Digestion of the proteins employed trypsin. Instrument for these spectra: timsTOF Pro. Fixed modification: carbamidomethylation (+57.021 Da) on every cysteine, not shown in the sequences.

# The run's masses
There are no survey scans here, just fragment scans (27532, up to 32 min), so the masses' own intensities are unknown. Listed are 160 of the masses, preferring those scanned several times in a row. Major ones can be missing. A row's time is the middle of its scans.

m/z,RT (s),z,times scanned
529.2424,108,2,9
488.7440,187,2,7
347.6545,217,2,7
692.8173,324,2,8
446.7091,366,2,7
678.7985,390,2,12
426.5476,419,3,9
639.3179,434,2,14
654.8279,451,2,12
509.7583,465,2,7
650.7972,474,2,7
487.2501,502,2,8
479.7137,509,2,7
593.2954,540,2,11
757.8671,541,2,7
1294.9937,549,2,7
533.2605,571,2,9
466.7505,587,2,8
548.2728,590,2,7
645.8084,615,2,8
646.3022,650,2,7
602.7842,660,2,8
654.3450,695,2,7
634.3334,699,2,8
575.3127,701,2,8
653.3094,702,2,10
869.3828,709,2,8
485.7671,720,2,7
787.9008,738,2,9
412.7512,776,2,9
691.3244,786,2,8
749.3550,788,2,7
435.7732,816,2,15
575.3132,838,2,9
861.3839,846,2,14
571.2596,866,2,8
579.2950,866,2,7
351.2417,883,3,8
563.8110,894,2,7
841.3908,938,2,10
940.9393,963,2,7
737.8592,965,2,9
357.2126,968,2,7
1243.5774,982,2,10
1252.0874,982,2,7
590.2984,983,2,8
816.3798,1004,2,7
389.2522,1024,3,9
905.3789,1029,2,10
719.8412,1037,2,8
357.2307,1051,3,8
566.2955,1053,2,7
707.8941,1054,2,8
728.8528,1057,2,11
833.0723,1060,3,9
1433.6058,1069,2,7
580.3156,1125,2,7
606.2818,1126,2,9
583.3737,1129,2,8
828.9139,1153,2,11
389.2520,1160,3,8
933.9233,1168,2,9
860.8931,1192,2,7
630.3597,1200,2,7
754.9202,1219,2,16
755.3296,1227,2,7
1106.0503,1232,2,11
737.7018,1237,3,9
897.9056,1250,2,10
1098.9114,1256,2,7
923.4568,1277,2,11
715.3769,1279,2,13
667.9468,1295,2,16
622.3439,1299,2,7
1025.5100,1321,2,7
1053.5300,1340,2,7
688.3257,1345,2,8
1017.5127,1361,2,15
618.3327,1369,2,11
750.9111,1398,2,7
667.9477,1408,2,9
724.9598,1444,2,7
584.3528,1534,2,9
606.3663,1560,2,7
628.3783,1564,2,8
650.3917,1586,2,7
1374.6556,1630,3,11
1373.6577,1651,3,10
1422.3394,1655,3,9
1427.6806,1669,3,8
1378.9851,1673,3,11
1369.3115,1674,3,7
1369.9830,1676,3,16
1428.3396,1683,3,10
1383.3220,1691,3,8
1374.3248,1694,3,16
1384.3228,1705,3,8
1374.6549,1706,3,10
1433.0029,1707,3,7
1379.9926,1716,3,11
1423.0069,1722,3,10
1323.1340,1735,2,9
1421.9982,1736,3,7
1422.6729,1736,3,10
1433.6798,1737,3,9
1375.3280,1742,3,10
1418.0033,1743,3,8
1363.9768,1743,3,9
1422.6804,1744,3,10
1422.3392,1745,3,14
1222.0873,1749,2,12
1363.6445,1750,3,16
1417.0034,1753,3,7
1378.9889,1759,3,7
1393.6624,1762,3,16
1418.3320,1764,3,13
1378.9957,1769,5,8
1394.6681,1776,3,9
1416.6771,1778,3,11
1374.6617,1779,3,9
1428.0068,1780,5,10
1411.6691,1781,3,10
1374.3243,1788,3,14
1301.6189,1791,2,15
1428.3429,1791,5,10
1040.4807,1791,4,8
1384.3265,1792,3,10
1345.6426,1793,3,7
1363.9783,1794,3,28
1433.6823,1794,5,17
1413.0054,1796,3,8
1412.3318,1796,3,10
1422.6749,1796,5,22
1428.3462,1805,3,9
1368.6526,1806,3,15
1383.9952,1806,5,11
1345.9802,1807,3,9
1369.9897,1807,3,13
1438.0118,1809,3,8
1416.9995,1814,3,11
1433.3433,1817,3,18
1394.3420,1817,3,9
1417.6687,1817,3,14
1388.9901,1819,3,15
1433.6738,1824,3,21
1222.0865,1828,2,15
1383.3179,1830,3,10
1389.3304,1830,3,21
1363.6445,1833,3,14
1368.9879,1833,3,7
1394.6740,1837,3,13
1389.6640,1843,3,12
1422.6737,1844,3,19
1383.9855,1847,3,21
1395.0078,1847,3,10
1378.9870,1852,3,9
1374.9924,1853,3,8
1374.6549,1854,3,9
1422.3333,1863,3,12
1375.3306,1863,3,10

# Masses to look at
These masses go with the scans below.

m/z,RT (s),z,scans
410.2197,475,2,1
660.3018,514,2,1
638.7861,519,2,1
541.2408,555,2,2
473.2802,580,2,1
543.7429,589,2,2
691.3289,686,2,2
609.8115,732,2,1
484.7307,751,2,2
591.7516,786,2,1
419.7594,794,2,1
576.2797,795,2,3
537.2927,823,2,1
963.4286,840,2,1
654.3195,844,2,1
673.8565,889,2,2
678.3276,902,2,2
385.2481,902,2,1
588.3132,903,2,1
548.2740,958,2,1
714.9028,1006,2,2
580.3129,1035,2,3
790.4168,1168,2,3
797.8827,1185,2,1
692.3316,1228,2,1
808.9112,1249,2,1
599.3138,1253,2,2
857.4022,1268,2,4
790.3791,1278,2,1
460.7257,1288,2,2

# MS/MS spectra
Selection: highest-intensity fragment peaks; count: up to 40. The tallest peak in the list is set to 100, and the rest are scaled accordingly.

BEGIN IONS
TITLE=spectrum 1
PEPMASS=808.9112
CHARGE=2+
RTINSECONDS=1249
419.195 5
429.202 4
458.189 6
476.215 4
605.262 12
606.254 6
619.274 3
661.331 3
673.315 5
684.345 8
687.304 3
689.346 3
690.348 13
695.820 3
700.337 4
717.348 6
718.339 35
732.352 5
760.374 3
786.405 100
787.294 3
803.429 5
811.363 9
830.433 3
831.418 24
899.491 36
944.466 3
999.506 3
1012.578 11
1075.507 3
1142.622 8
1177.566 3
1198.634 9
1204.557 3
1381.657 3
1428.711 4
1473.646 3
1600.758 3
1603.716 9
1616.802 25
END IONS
Top candidate: AAFEGELIPASQIDR, 99%
Peak assignments:
m/z 689.346: y6
m/z 786.405: y7
m/z 899.491: y8
m/z 1012.578: y9
m/z 1198.634: y11
m/z 419.195: b4
m/z 476.215: b5
m/z 605.262: b6
m/z 718.339: b7
m/z 831.418: b8
m/z 999.506: b10
m/z 700.337: b7-H2O
m/z 690.348: a7
m/z 803.429: a8

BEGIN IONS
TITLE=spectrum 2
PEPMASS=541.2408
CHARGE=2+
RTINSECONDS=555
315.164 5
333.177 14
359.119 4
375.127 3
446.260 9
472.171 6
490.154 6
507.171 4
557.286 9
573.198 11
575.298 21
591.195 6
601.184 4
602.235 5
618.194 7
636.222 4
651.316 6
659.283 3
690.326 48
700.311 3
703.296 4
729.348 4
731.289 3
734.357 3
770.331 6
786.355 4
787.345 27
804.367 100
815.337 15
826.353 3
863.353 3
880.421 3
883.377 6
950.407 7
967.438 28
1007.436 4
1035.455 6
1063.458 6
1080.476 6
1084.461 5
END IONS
Top candidate: GGYNDEIEGK, 99%
Peak assignments:
m/z 333.177: y3
m/z 446.260: y4
m/z 575.298: y5
m/z 690.326: y6
m/z 804.367: y7
m/z 967.438: y8
m/z 507.171: b5
m/z 636.222: b6
m/z 315.164: y3-H2O
m/z 557.286: y5-H2O
m/z 786.355: y7-H2O
m/z 787.345: y7-NH3
m/z 950.407: y8-NH3
m/z 1007.436: y9-NH3
m/z 375.127: b4-NH3
m/z 490.154: b5-NH3
m/z 731.289: b7-H2O
m/z 359.119: internal NDE

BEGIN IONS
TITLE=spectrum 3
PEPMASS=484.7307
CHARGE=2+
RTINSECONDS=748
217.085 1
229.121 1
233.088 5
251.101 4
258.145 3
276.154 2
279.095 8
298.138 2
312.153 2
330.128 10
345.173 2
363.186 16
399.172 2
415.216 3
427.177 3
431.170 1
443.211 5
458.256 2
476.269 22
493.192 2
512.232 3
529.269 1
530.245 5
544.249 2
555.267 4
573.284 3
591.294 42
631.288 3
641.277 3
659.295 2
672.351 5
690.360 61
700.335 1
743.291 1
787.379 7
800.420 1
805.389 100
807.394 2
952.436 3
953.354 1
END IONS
Top candidate: YDVDLSEK, 99%
Peak assignments:
m/z 276.154: y2
m/z 363.186: y3
m/z 476.269: y4
m/z 591.294: y5
m/z 690.360: y6
m/z 805.389: y7
m/z 279.095: b2
m/z 493.192: b4
m/z 258.145: y2-H2O
m/z 345.173: y3-H2O
m/z 458.256: y4-H2O
m/z 573.284: y5-H2O
m/z 672.351: y6-H2O
m/z 787.379: y7-H2O
m/z 251.101: a2
m/z 330.128: internal DVD
m/z 415.216: internal VDLS
m/z 443.211: internal DVDL

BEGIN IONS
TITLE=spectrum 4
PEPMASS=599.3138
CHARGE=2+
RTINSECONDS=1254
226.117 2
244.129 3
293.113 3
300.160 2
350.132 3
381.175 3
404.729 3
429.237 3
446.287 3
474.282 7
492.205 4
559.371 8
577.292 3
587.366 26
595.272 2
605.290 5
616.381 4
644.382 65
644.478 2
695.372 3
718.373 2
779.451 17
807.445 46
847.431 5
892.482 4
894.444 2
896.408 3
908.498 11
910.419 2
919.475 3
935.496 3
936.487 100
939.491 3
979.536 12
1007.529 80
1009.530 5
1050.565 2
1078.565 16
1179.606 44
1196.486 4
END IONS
Top candidate: RFGLLGYEAAT, 99%
Peak assignments:
m/z 894.444: y9
m/z 474.282: b4
m/z 587.366: b5
m/z 644.382: b6
m/z 807.445: b7
m/z 936.487: b8
m/z 1007.529: b9
m/z 1078.565: b10
m/z 244.129: y3-H2O
m/z 919.475: b8-NH3
m/z 446.287: a4
m/z 559.371: a5
m/z 779.451: a7
m/z 908.498: a8
m/z 979.536: a9
m/z 1050.565: a10
m/z 293.113: internal YE
m/z 350.132: internal GYE

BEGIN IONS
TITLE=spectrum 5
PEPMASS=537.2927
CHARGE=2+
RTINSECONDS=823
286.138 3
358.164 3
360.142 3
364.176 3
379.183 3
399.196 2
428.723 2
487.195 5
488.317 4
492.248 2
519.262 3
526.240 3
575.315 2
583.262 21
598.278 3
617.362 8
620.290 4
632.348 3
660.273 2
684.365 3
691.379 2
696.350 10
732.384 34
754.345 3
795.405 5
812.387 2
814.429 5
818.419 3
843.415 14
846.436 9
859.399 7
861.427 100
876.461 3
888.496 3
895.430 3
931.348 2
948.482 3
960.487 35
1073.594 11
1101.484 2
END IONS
Top candidate: IVEDELVTR, 99%
Peak assignments:
m/z 488.317: y4
m/z 617.362: y5
m/z 732.384: y6
m/z 861.427: y7
m/z 960.487: y8
m/z 843.415: y7-H2O

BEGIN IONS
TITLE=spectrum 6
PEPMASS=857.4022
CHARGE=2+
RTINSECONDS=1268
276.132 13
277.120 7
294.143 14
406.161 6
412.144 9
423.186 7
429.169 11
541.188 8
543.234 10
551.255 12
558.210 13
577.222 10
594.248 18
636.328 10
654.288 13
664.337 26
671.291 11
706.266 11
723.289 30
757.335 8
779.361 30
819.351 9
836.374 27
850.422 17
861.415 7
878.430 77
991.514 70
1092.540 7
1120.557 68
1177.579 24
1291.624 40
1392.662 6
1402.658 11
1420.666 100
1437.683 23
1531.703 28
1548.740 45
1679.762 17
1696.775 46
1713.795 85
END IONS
Top candidate: LGEHNIDVLEGNEQF, 99%
Peak assignments:
m/z 294.143: y2
m/z 423.186: y3
m/z 594.248: y5
m/z 723.289: y6
m/z 836.374: y7
m/z 551.255: b5
m/z 664.337: b6
m/z 779.361: b7
m/z 878.430: b8
m/z 991.514: b9
m/z 1120.557: b10
m/z 1177.579: b11
m/z 1291.624: b12
m/z 1420.666: b13
m/z 276.132: y2-H2O
m/z 277.120: y2-NH3
m/z 406.161: y3-NH3
m/z 577.222: y5-NH3
m/z 706.266: y6-NH3
m/z 819.351: y7-NH3
m/z 1402.658: b13-H2O
m/z 1531.703: b14-NH3
m/z 1392.662: a13
m/z 1713.795: prec
m/z 429.169: internal GNEQ

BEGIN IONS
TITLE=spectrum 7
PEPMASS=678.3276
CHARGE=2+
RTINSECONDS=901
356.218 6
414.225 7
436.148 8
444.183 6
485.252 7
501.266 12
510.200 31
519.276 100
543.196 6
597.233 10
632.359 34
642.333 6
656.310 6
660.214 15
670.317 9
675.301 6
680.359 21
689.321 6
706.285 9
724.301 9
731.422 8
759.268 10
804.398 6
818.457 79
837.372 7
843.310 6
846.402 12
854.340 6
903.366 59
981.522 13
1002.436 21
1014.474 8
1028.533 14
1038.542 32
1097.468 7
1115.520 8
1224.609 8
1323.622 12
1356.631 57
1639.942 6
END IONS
Top candidate: MGEGYSVIPSSTK, 99%
Peak assignments:
m/z 519.276: y5
m/z 632.359: y6
m/z 731.422: y7
m/z 818.457: y8
m/z 981.522: y9
m/z 1038.542: y10
m/z 1224.609: y12
m/z 724.301: b7
m/z 837.372: b8
m/z 501.266: y5-H2O
m/z 706.285: b7-H2O

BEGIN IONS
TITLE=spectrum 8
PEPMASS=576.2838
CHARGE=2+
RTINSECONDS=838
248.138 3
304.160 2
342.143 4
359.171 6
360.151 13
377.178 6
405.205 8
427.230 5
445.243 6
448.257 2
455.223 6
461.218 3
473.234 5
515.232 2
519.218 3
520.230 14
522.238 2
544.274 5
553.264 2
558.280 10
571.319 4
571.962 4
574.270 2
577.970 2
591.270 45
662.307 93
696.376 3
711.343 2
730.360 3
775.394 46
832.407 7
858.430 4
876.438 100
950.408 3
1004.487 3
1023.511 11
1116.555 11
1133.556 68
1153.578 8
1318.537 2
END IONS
Top candidate: QFTLAADTER, 99%
Peak assignments:
m/z 304.160: y2
m/z 405.205: y3
m/z 520.230: y4
m/z 591.270: y5
m/z 662.307: y6
m/z 775.394: y7
m/z 876.438: y8
m/z 1023.511: y9
m/z 377.178: b3
m/z 858.430: y8-H2O
m/z 359.171: b3-H2O
m/z 360.151: b3-NH3
m/z 473.234: b4-NH3
m/z 544.274: b5-NH3
m/z 248.138: a2

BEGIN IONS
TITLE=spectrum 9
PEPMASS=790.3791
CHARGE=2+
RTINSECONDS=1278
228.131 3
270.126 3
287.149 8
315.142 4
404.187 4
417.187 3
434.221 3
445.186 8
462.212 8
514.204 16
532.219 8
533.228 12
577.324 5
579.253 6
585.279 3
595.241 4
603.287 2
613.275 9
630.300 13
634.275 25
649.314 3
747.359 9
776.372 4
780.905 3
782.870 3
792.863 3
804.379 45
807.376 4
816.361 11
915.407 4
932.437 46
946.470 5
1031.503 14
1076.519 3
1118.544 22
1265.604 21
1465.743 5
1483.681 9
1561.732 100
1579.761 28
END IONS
Top candidate: QWFSVQGITEDNR, 99%
Peak assignments:
m/z 404.187: y3
m/z 533.228: y4
m/z 634.275: y5
m/z 747.359: y6
m/z 804.379: y7
m/z 932.437: y8
m/z 1031.503: y9
m/z 1118.544: y10
m/z 1265.604: y11
m/z 315.142: b2
m/z 462.212: b3
m/z 776.372: b6
m/z 946.470: b8
m/z 915.407: y8-NH3
m/z 445.186: b3-NH3
m/z 532.219: b4-NH3
m/z 630.300: b5-H2O
m/z 816.361: b7-NH3
m/z 287.149: a2
m/z 434.221: a3
m/z 228.131: internal VQ

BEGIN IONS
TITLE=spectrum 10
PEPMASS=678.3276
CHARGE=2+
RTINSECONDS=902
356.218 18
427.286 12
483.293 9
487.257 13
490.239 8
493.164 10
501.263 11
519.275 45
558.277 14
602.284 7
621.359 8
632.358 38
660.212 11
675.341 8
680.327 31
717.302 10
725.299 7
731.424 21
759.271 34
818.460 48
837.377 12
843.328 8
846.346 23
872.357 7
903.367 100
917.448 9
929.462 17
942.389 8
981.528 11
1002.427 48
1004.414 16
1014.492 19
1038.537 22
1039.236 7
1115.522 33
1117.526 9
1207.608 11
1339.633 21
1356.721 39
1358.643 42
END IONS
The same precursor as scan 7 and at about the same time. Shared peaks include that scan's b8, y5, y6, y7, y8, y9 and y10.
Top candidate: MGEGYSVIPSSTK, 99%
Peak assignments:
m/z 519.275: y5
m/z 632.358: y6
m/z 731.424: y7
m/z 818.460: y8
m/z 981.528: y9
m/z 1038.537: y10
m/z 837.377: b8
m/z 501.263: y5-H2O

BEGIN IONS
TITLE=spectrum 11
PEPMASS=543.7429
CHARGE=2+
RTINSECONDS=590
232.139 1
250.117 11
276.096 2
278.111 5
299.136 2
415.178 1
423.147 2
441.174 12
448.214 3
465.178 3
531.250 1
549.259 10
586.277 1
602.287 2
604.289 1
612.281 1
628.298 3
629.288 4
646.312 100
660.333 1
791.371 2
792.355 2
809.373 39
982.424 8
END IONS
Top candidate: NYYPTTDGR, 99%
Peak assignments:
m/z 232.139: y2
m/z 448.214: y4
m/z 549.259: y5
m/z 646.312: y6
m/z 809.373: y7
m/z 278.111: b2
m/z 441.174: b3
m/z 531.250: y5-H2O
m/z 628.298: y6-H2O
m/z 629.288: y6-NH3
m/z 250.117: a2
m/z 415.178: internal PTTD

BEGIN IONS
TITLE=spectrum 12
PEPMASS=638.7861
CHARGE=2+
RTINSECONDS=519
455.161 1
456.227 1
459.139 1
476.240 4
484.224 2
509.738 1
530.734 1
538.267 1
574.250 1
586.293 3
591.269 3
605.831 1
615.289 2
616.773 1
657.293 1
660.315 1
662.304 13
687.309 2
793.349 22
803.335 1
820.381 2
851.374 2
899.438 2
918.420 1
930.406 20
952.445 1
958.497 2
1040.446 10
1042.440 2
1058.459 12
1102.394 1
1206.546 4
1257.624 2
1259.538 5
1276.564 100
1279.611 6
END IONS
Top candidate: AFQHMADTAER, 99%
Peak assignments:
m/z 476.240: y4
m/z 591.269: y5
m/z 662.304: y6
m/z 793.349: y7
m/z 930.406: y8
m/z 1058.459: y9
m/z 484.224: b4
m/z 574.250: y5-NH3
m/z 1040.446: y9-H2O
m/z 1276.564: prec

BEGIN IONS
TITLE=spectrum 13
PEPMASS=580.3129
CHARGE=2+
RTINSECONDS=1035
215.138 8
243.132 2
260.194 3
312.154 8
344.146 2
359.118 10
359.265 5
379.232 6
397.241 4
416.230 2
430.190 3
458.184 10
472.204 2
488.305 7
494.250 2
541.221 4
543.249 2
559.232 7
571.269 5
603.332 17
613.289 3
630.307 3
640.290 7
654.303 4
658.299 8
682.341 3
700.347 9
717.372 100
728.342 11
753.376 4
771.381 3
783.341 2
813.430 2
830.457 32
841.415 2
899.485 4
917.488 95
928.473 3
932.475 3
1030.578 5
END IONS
Top candidate: ELSINDEVIK, 99%
Peak assignments:
m/z 260.194: y2
m/z 359.265: y3
m/z 488.305: y4
m/z 603.332: y5
m/z 717.372: y6
m/z 830.457: y7
m/z 917.488: y8
m/z 1030.578: y9
m/z 243.132: b2
m/z 700.347: y6-NH3
m/z 813.430: y7-NH3
m/z 899.485: y8-H2O
m/z 312.154: b3-H2O
m/z 654.303: b6-H2O
m/z 783.341: b7-H2O
m/z 215.138: a2
m/z 344.146: internal DEV
m/z 359.118: internal NDE
m/z 430.190: internal SIND
m/z 458.184: internal NDEV
m/z 472.204: internal INDE

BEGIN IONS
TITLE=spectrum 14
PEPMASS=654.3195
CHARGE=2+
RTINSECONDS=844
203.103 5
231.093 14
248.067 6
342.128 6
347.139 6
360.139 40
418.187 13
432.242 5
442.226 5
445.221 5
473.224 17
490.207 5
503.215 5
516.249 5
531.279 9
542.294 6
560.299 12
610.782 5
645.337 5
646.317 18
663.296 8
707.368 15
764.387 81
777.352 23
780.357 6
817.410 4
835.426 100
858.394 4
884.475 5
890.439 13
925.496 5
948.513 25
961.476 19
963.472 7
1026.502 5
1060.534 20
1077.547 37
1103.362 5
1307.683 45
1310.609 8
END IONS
Top candidate: TEEIAGFQTSPK, 90%
Peak assignments:
m/z 432.242: y4
m/z 560.299: y5
m/z 707.368: y6
m/z 764.387: y7
m/z 835.426: y8
m/z 948.513: y9
m/z 1077.547: y10
m/z 231.093: b2
m/z 360.139: b3
m/z 473.224: b4
m/z 542.294: y5-H2O
m/z 817.410: y8-H2O
m/z 1060.534: y10-NH3
m/z 342.128: b3-H2O
m/z 858.394: b8-H2O
m/z 203.103: a2

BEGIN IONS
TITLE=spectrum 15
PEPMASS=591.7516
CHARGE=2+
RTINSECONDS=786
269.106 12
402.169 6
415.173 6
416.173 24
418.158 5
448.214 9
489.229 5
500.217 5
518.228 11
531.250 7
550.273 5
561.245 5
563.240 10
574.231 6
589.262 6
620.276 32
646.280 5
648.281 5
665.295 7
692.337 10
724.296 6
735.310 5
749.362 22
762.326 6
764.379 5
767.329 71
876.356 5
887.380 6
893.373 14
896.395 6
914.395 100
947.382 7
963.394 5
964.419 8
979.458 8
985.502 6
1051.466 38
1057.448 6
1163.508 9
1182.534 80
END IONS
Top candidate: MHFFGDSEGR, 99%
Peak assignments:
m/z 448.214: y4
m/z 767.329: y7
m/z 914.395: y8
m/z 1051.466: y9
m/z 269.106: b2
m/z 416.173: b3
m/z 563.240: b4
m/z 896.395: y8-H2O

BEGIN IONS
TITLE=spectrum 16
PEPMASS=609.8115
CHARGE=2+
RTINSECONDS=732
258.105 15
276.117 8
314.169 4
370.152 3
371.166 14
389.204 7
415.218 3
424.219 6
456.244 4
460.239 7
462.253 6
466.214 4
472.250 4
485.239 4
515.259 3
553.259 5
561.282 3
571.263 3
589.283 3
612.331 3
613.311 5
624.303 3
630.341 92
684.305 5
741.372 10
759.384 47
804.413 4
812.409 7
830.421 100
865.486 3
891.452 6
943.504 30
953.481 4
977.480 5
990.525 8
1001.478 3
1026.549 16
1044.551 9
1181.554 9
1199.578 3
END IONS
Top candidate: SSTLAEPASDIK, 99%
Peak assignments:
m/z 462.253: y4
m/z 630.341: y6
m/z 759.384: y7
m/z 830.421: y8
m/z 943.504: y9
m/z 472.250: y9²⁺
m/z 1044.551: y10
m/z 276.117: b3
m/z 389.204: b4
m/z 460.239: b5
m/z 589.283: b6
m/z 612.331: y6-H2O
m/z 613.311: y6-NH3
m/z 741.372: y7-H2O
m/z 812.409: y8-H2O
m/z 1026.549: y10-H2O
m/z 258.105: b3-H2O
m/z 571.263: b6-H2O
m/z 561.282: a6
m/z 314.169: internal LAE
m/z 415.218: internal TLAE

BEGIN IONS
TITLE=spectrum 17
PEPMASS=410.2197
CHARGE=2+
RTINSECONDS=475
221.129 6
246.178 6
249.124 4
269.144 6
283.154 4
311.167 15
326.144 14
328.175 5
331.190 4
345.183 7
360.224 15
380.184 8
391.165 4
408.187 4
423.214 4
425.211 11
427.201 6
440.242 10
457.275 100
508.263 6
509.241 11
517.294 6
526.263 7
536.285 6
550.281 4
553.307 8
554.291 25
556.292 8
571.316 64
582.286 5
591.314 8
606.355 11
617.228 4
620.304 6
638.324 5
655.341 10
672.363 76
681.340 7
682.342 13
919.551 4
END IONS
Top candidate: FTNPNVK, 99%
Peak assignments:
m/z 246.178: y2
m/z 360.224: y3
m/z 457.275: y4
m/z 571.316: y5
m/z 672.363: y6
m/z 249.124: b2
m/z 440.242: y4-NH3
m/z 554.291: y5-NH3
m/z 655.341: y6-NH3
m/z 328.175: y6-NH3²⁺
m/z 221.129: a2
m/z 311.167: internal PNV
m/z 326.144: internal NPN
m/z 425.211: internal NPNV

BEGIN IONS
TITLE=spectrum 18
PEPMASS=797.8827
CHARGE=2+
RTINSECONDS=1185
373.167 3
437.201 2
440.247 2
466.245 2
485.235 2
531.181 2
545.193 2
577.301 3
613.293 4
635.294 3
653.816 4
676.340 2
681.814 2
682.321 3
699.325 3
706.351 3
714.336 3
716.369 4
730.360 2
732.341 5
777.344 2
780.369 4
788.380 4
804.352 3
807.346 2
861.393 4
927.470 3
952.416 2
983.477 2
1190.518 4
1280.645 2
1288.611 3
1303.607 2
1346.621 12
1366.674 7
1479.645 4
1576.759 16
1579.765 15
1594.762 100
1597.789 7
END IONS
Top candidate: KYIDDVFTEGHGTL, 90%
Peak assignments:
m/z 613.293: y6
m/z 714.336: y7
m/z 861.393: y8
m/z 1190.518: y11
m/z 1303.607: y12
m/z 635.294: b5
m/z 681.814: b12²⁺
m/z 732.341: b13²⁺
m/z 466.245: y5-H2O
m/z 716.369: b6-H2O
m/z 1594.762: prec
m/z 682.321: b12²⁺ iso1

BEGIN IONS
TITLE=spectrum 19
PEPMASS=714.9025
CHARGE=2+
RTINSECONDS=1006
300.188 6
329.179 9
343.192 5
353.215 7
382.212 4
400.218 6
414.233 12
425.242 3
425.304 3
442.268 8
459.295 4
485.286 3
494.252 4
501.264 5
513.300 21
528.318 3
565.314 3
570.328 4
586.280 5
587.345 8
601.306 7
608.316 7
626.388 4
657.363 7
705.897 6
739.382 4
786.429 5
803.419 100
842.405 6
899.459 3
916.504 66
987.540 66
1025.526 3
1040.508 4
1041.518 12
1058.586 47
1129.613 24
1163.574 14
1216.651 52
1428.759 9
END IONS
Top candidate: VISAAALSEQQLAK, 99%
Peak assignments:
m/z 459.295: y4
m/z 587.345: y5
m/z 803.419: y7
m/z 916.504: y8
m/z 987.540: y9
m/z 1058.586: y10
m/z 1129.613: y11
m/z 565.314: y11²⁺
m/z 1216.651: y12
m/z 300.188: b3
m/z 442.268: b5
m/z 513.300: b6
m/z 626.388: b7
m/z 570.328: y5-NH3
m/z 353.215: b4-H2O
m/z 705.897: prec-H2O²⁺

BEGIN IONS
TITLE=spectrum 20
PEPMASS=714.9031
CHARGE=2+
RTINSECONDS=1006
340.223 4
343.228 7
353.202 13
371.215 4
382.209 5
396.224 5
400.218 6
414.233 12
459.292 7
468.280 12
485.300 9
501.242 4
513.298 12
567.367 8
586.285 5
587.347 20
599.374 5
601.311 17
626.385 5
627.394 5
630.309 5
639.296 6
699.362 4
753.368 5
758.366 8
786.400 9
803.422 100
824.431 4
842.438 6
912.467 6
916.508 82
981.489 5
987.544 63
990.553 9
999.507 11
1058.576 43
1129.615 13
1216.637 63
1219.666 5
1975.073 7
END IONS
The same precursor as scan 19 and at about the same time. The peaks in common include that scan's y4, y5, y7, y8, y9, y10, y11 and y12.
Top candidate: VISAAALSEQQLAK, 99%
Peak assignments:
m/z 459.292: y4
m/z 587.347: y5
m/z 803.422: y7
m/z 916.508: y8
m/z 987.544: y9
m/z 1058.576: y10
m/z 1129.615: y11
m/z 1216.637: y12
m/z 513.298: b6
m/z 626.385: b7
m/z 699.362: y6-NH3
m/z 786.400: y7-NH3

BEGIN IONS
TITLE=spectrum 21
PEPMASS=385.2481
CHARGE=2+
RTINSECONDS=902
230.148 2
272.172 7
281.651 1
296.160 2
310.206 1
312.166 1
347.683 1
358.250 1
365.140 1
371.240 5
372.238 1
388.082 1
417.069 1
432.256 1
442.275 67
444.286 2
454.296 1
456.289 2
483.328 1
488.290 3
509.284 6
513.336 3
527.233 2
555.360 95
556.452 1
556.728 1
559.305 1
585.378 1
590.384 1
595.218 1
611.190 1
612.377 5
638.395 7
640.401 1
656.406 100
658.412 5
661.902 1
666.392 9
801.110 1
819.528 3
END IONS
Top candidate: ITIAVPR, 99%
Peak assignments:
m/z 272.172: y2
m/z 371.240: y3
m/z 442.275: y4
m/z 555.360: y5
m/z 656.406: y6
m/z 638.395: y6-H2O

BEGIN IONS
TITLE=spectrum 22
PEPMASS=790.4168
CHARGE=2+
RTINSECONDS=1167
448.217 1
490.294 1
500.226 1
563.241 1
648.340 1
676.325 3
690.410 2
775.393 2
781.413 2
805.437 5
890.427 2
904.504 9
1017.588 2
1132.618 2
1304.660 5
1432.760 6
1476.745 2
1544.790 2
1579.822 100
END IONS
Top candidate: FKGDDIVDTVTLTR, 99%
Peak assignments:
m/z 490.294: y4
m/z 690.410: y6
m/z 805.437: y7
m/z 904.504: y8
m/z 1017.588: y9
m/z 1132.618: y10
m/z 1432.760: y13
m/z 448.217: b4
m/z 563.241: b5
m/z 676.325: b6
m/z 775.393: b7
m/z 890.427: b8
m/z 1304.660: b12
m/z 781.413: prec-H2O²⁺
m/z 1579.822: prec

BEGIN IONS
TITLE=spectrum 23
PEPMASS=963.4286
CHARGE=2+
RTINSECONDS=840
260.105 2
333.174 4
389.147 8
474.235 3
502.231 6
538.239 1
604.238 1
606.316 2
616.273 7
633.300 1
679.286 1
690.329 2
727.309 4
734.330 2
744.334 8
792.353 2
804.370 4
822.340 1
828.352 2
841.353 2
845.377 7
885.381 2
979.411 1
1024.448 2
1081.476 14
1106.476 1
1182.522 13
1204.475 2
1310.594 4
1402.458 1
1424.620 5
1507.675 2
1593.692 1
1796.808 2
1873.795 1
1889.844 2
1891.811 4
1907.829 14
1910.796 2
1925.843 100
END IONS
Relative to scan 2, the neutral mass is about 844.38 Da heavier. Shared peaks include that scan's y3, y6 and y7.
Top candidate: MQEINQTGGYNDEIEGK, 99%
Peak assignments:
m/z 333.174: y3
m/z 690.329: y6
m/z 804.370: y7
m/z 1024.448: y9
m/z 1081.476: y10
m/z 1182.522: y11
m/z 1424.620: y13
m/z 260.105: b2
m/z 389.147: b3
m/z 502.231: b4
m/z 616.273: b5
m/z 744.334: b6
m/z 845.377: b7
m/z 1593.692: b14
m/z 727.309: b6-NH3
m/z 828.352: b7-NH3
m/z 885.381: b8-NH3
m/z 474.235: a4
m/z 1925.843: prec

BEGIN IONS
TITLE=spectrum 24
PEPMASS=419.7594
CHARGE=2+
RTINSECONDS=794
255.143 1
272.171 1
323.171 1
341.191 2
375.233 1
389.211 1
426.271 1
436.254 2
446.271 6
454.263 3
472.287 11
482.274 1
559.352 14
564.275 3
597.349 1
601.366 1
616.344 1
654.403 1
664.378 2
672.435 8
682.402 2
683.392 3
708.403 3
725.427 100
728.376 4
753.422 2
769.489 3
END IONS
Top candidate: none found

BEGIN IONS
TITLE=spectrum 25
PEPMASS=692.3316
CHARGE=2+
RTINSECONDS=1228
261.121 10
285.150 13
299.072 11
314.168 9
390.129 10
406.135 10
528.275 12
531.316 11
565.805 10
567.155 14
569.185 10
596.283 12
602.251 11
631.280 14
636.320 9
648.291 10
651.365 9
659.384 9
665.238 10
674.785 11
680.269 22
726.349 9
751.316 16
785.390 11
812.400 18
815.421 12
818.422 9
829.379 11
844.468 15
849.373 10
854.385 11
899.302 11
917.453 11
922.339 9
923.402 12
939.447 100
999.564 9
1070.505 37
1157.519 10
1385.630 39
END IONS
Top candidate: ALEMGACDYILK, 55%
Peak assignments:
m/z 651.365: y5
m/z 939.447: y8
m/z 1070.505: y9
m/z 314.168: b3

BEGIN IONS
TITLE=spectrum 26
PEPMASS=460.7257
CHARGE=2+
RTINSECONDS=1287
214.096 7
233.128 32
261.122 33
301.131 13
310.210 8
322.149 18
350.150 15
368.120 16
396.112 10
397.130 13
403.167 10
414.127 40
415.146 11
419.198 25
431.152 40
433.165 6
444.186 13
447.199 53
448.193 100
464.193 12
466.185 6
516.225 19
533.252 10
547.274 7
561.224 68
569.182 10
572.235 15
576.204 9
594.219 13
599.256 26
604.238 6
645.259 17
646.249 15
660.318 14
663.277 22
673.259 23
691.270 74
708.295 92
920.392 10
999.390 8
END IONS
Top candidate: VIPYWNE, 35%
Peak assignments:
m/z 708.295: y5
m/z 310.210: b3
m/z 431.152: y3-NH3
m/z 594.219: y4-NH3
m/z 691.270: y5-NH3
m/z 447.199: internal PYW
m/z 464.193: internal YWN

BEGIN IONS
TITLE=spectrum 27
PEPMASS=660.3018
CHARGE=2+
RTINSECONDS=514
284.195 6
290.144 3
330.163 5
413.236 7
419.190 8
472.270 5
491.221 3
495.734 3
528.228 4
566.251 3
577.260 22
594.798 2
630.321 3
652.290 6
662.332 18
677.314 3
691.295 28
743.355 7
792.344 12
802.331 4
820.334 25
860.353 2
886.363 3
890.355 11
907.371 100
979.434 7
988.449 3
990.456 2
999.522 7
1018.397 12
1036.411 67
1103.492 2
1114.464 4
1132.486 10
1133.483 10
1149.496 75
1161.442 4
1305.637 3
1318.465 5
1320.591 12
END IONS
Top candidate: AVIESENSAERD, 99%
Peak assignments:
m/z 290.144: y2
m/z 419.190: y3
m/z 577.260: y5
m/z 691.295: y6
m/z 820.334: y7
m/z 907.371: y8
m/z 1036.411: y9
m/z 1149.496: y10
m/z 284.195: b3
m/z 413.236: b4
m/z 743.355: b7
m/z 802.331: y7-H2O
m/z 1018.397: y9-H2O
m/z 566.251: y10-H2O²⁺
m/z 330.163: internal IES

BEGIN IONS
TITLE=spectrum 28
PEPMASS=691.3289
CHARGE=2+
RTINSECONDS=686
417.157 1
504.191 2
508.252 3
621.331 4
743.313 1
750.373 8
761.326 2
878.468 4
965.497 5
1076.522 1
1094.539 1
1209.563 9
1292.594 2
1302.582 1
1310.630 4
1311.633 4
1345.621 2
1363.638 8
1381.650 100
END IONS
Top candidate: ATDESKELFEGR, 99%
Peak assignments:
m/z 508.252: y4
m/z 621.331: y5
m/z 750.373: y6
m/z 878.468: y7
m/z 965.497: y8
m/z 1094.539: y9
m/z 1209.563: y10
m/z 417.157: b4
m/z 504.191: b5
m/z 761.326: b7
m/z 1076.522: y9-H2O
m/z 1292.594: y11-H2O
m/z 743.313: b7-H2O
m/z 1381.650: prec

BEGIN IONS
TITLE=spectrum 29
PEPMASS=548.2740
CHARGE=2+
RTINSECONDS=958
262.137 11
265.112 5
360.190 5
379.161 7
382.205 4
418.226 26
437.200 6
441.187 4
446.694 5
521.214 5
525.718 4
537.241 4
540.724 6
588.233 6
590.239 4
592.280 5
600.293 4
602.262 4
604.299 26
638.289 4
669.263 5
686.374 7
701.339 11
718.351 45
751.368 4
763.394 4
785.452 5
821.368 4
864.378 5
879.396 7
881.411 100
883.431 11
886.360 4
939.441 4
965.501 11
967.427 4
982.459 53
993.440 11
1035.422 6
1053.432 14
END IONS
Top candidate: LTYNWGVDK, 99%
Peak assignments:
m/z 262.137: y2
m/z 418.226: y4
m/z 604.299: y5
m/z 718.351: y6
m/z 881.411: y7
m/z 982.459: y8
m/z 864.378: y7-NH3
m/z 360.190: b3-H2O
m/z 379.161: internal TYN
m/z 521.214: internal YNWG

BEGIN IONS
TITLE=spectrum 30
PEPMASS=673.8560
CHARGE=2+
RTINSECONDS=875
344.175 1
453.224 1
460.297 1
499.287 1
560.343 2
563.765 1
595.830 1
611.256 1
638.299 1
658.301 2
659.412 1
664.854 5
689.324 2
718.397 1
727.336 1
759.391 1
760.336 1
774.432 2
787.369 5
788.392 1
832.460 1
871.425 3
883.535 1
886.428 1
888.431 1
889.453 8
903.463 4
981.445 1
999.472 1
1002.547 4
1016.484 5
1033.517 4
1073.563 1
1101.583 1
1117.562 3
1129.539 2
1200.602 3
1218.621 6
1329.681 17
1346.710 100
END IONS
Top candidate: KTDIDDVTQLAK, 99%
Peak assignments:
m/z 560.343: y5
m/z 659.412: y6
m/z 774.432: y7
m/z 889.453: y8
m/z 1002.547: y9
m/z 1117.562: y10
m/z 1218.621: y11
m/z 787.369: b7
m/z 888.431: b8
m/z 1016.484: b9
m/z 1200.602: b11
m/z 999.472: b9-NH3
m/z 664.854: prec-H2O²⁺
m/z 1346.710: prec

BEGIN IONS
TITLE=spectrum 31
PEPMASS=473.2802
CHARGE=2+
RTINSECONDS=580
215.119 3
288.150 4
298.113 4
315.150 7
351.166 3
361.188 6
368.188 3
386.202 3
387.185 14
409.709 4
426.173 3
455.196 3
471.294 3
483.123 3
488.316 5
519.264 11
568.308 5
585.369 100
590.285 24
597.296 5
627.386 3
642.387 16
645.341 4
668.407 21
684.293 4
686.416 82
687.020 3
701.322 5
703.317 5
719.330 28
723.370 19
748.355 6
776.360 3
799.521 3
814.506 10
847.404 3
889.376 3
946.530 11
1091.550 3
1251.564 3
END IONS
Top candidate: MKTPLVTR, 85%
Peak assignments:
m/z 488.316: y4
m/z 585.369: y5
m/z 686.416: y6
m/z 814.506: y7
m/z 361.188: b3
m/z 471.294: y4-NH3
m/z 668.407: y6-H2O

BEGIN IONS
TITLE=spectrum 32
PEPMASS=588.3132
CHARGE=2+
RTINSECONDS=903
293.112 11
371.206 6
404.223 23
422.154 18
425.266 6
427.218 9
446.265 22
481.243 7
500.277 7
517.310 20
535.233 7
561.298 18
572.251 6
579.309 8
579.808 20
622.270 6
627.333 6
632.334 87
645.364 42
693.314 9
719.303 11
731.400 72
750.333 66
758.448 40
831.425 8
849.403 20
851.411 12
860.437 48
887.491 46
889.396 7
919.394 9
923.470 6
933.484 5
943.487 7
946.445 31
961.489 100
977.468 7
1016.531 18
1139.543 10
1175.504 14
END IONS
Top candidate: TLTEVADGTLR, 99%
Peak assignments:
m/z 446.265: y4
m/z 561.298: y5
m/z 632.334: y6
m/z 731.400: y7
m/z 860.437: y8
m/z 961.489: y9
m/z 481.243: y9²⁺
m/z 943.487: y9-H2O
m/z 427.218: b4-H2O
m/z 579.309: prec-H2O²⁺
m/z 579.808: prec-NH3²⁺

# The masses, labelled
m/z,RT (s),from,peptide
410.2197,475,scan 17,FTNPNVK
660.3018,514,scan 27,AVIESENSAERD
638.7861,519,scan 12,AFQHMADTAER
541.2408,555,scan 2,GGYNDEIEGK
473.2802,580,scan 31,MKTPLVTR
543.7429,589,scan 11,NYYPTTDGR
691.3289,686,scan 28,ATDESKELFEGR
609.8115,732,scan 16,SSTLAEPASDIK
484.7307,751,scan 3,YDVDLSEK
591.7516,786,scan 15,MHFFGDSEGR
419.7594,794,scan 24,unknown
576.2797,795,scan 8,QFTLAADTER
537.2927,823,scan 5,IVEDELVTR
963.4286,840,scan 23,MQEINQTGGYNDEIEGK
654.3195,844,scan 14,TEEIAGFQTSPK
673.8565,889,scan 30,KTDIDDVTQLAK
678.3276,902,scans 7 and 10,MGEGYSVIPSSTK
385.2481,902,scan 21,ITIAVPR
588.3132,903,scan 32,TLTEVADGTLR
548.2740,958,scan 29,LTYNWGVDK
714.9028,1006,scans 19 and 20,VISAAALSEQQLAK
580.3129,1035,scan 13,ELSINDEVIK
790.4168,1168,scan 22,FKGDDIVDTVTLTR
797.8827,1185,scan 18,KYIDDVFTEGHGTL
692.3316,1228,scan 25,ALEMGACDYILK (uncertain)
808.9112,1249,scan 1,AAFEGELIPASQIDR
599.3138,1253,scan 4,RFGLLGYEAAT
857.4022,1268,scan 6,LGEHNIDVLEGNEQF
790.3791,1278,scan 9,QWFSVQGITEDNR
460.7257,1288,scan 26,VIPYWNE (only a guess)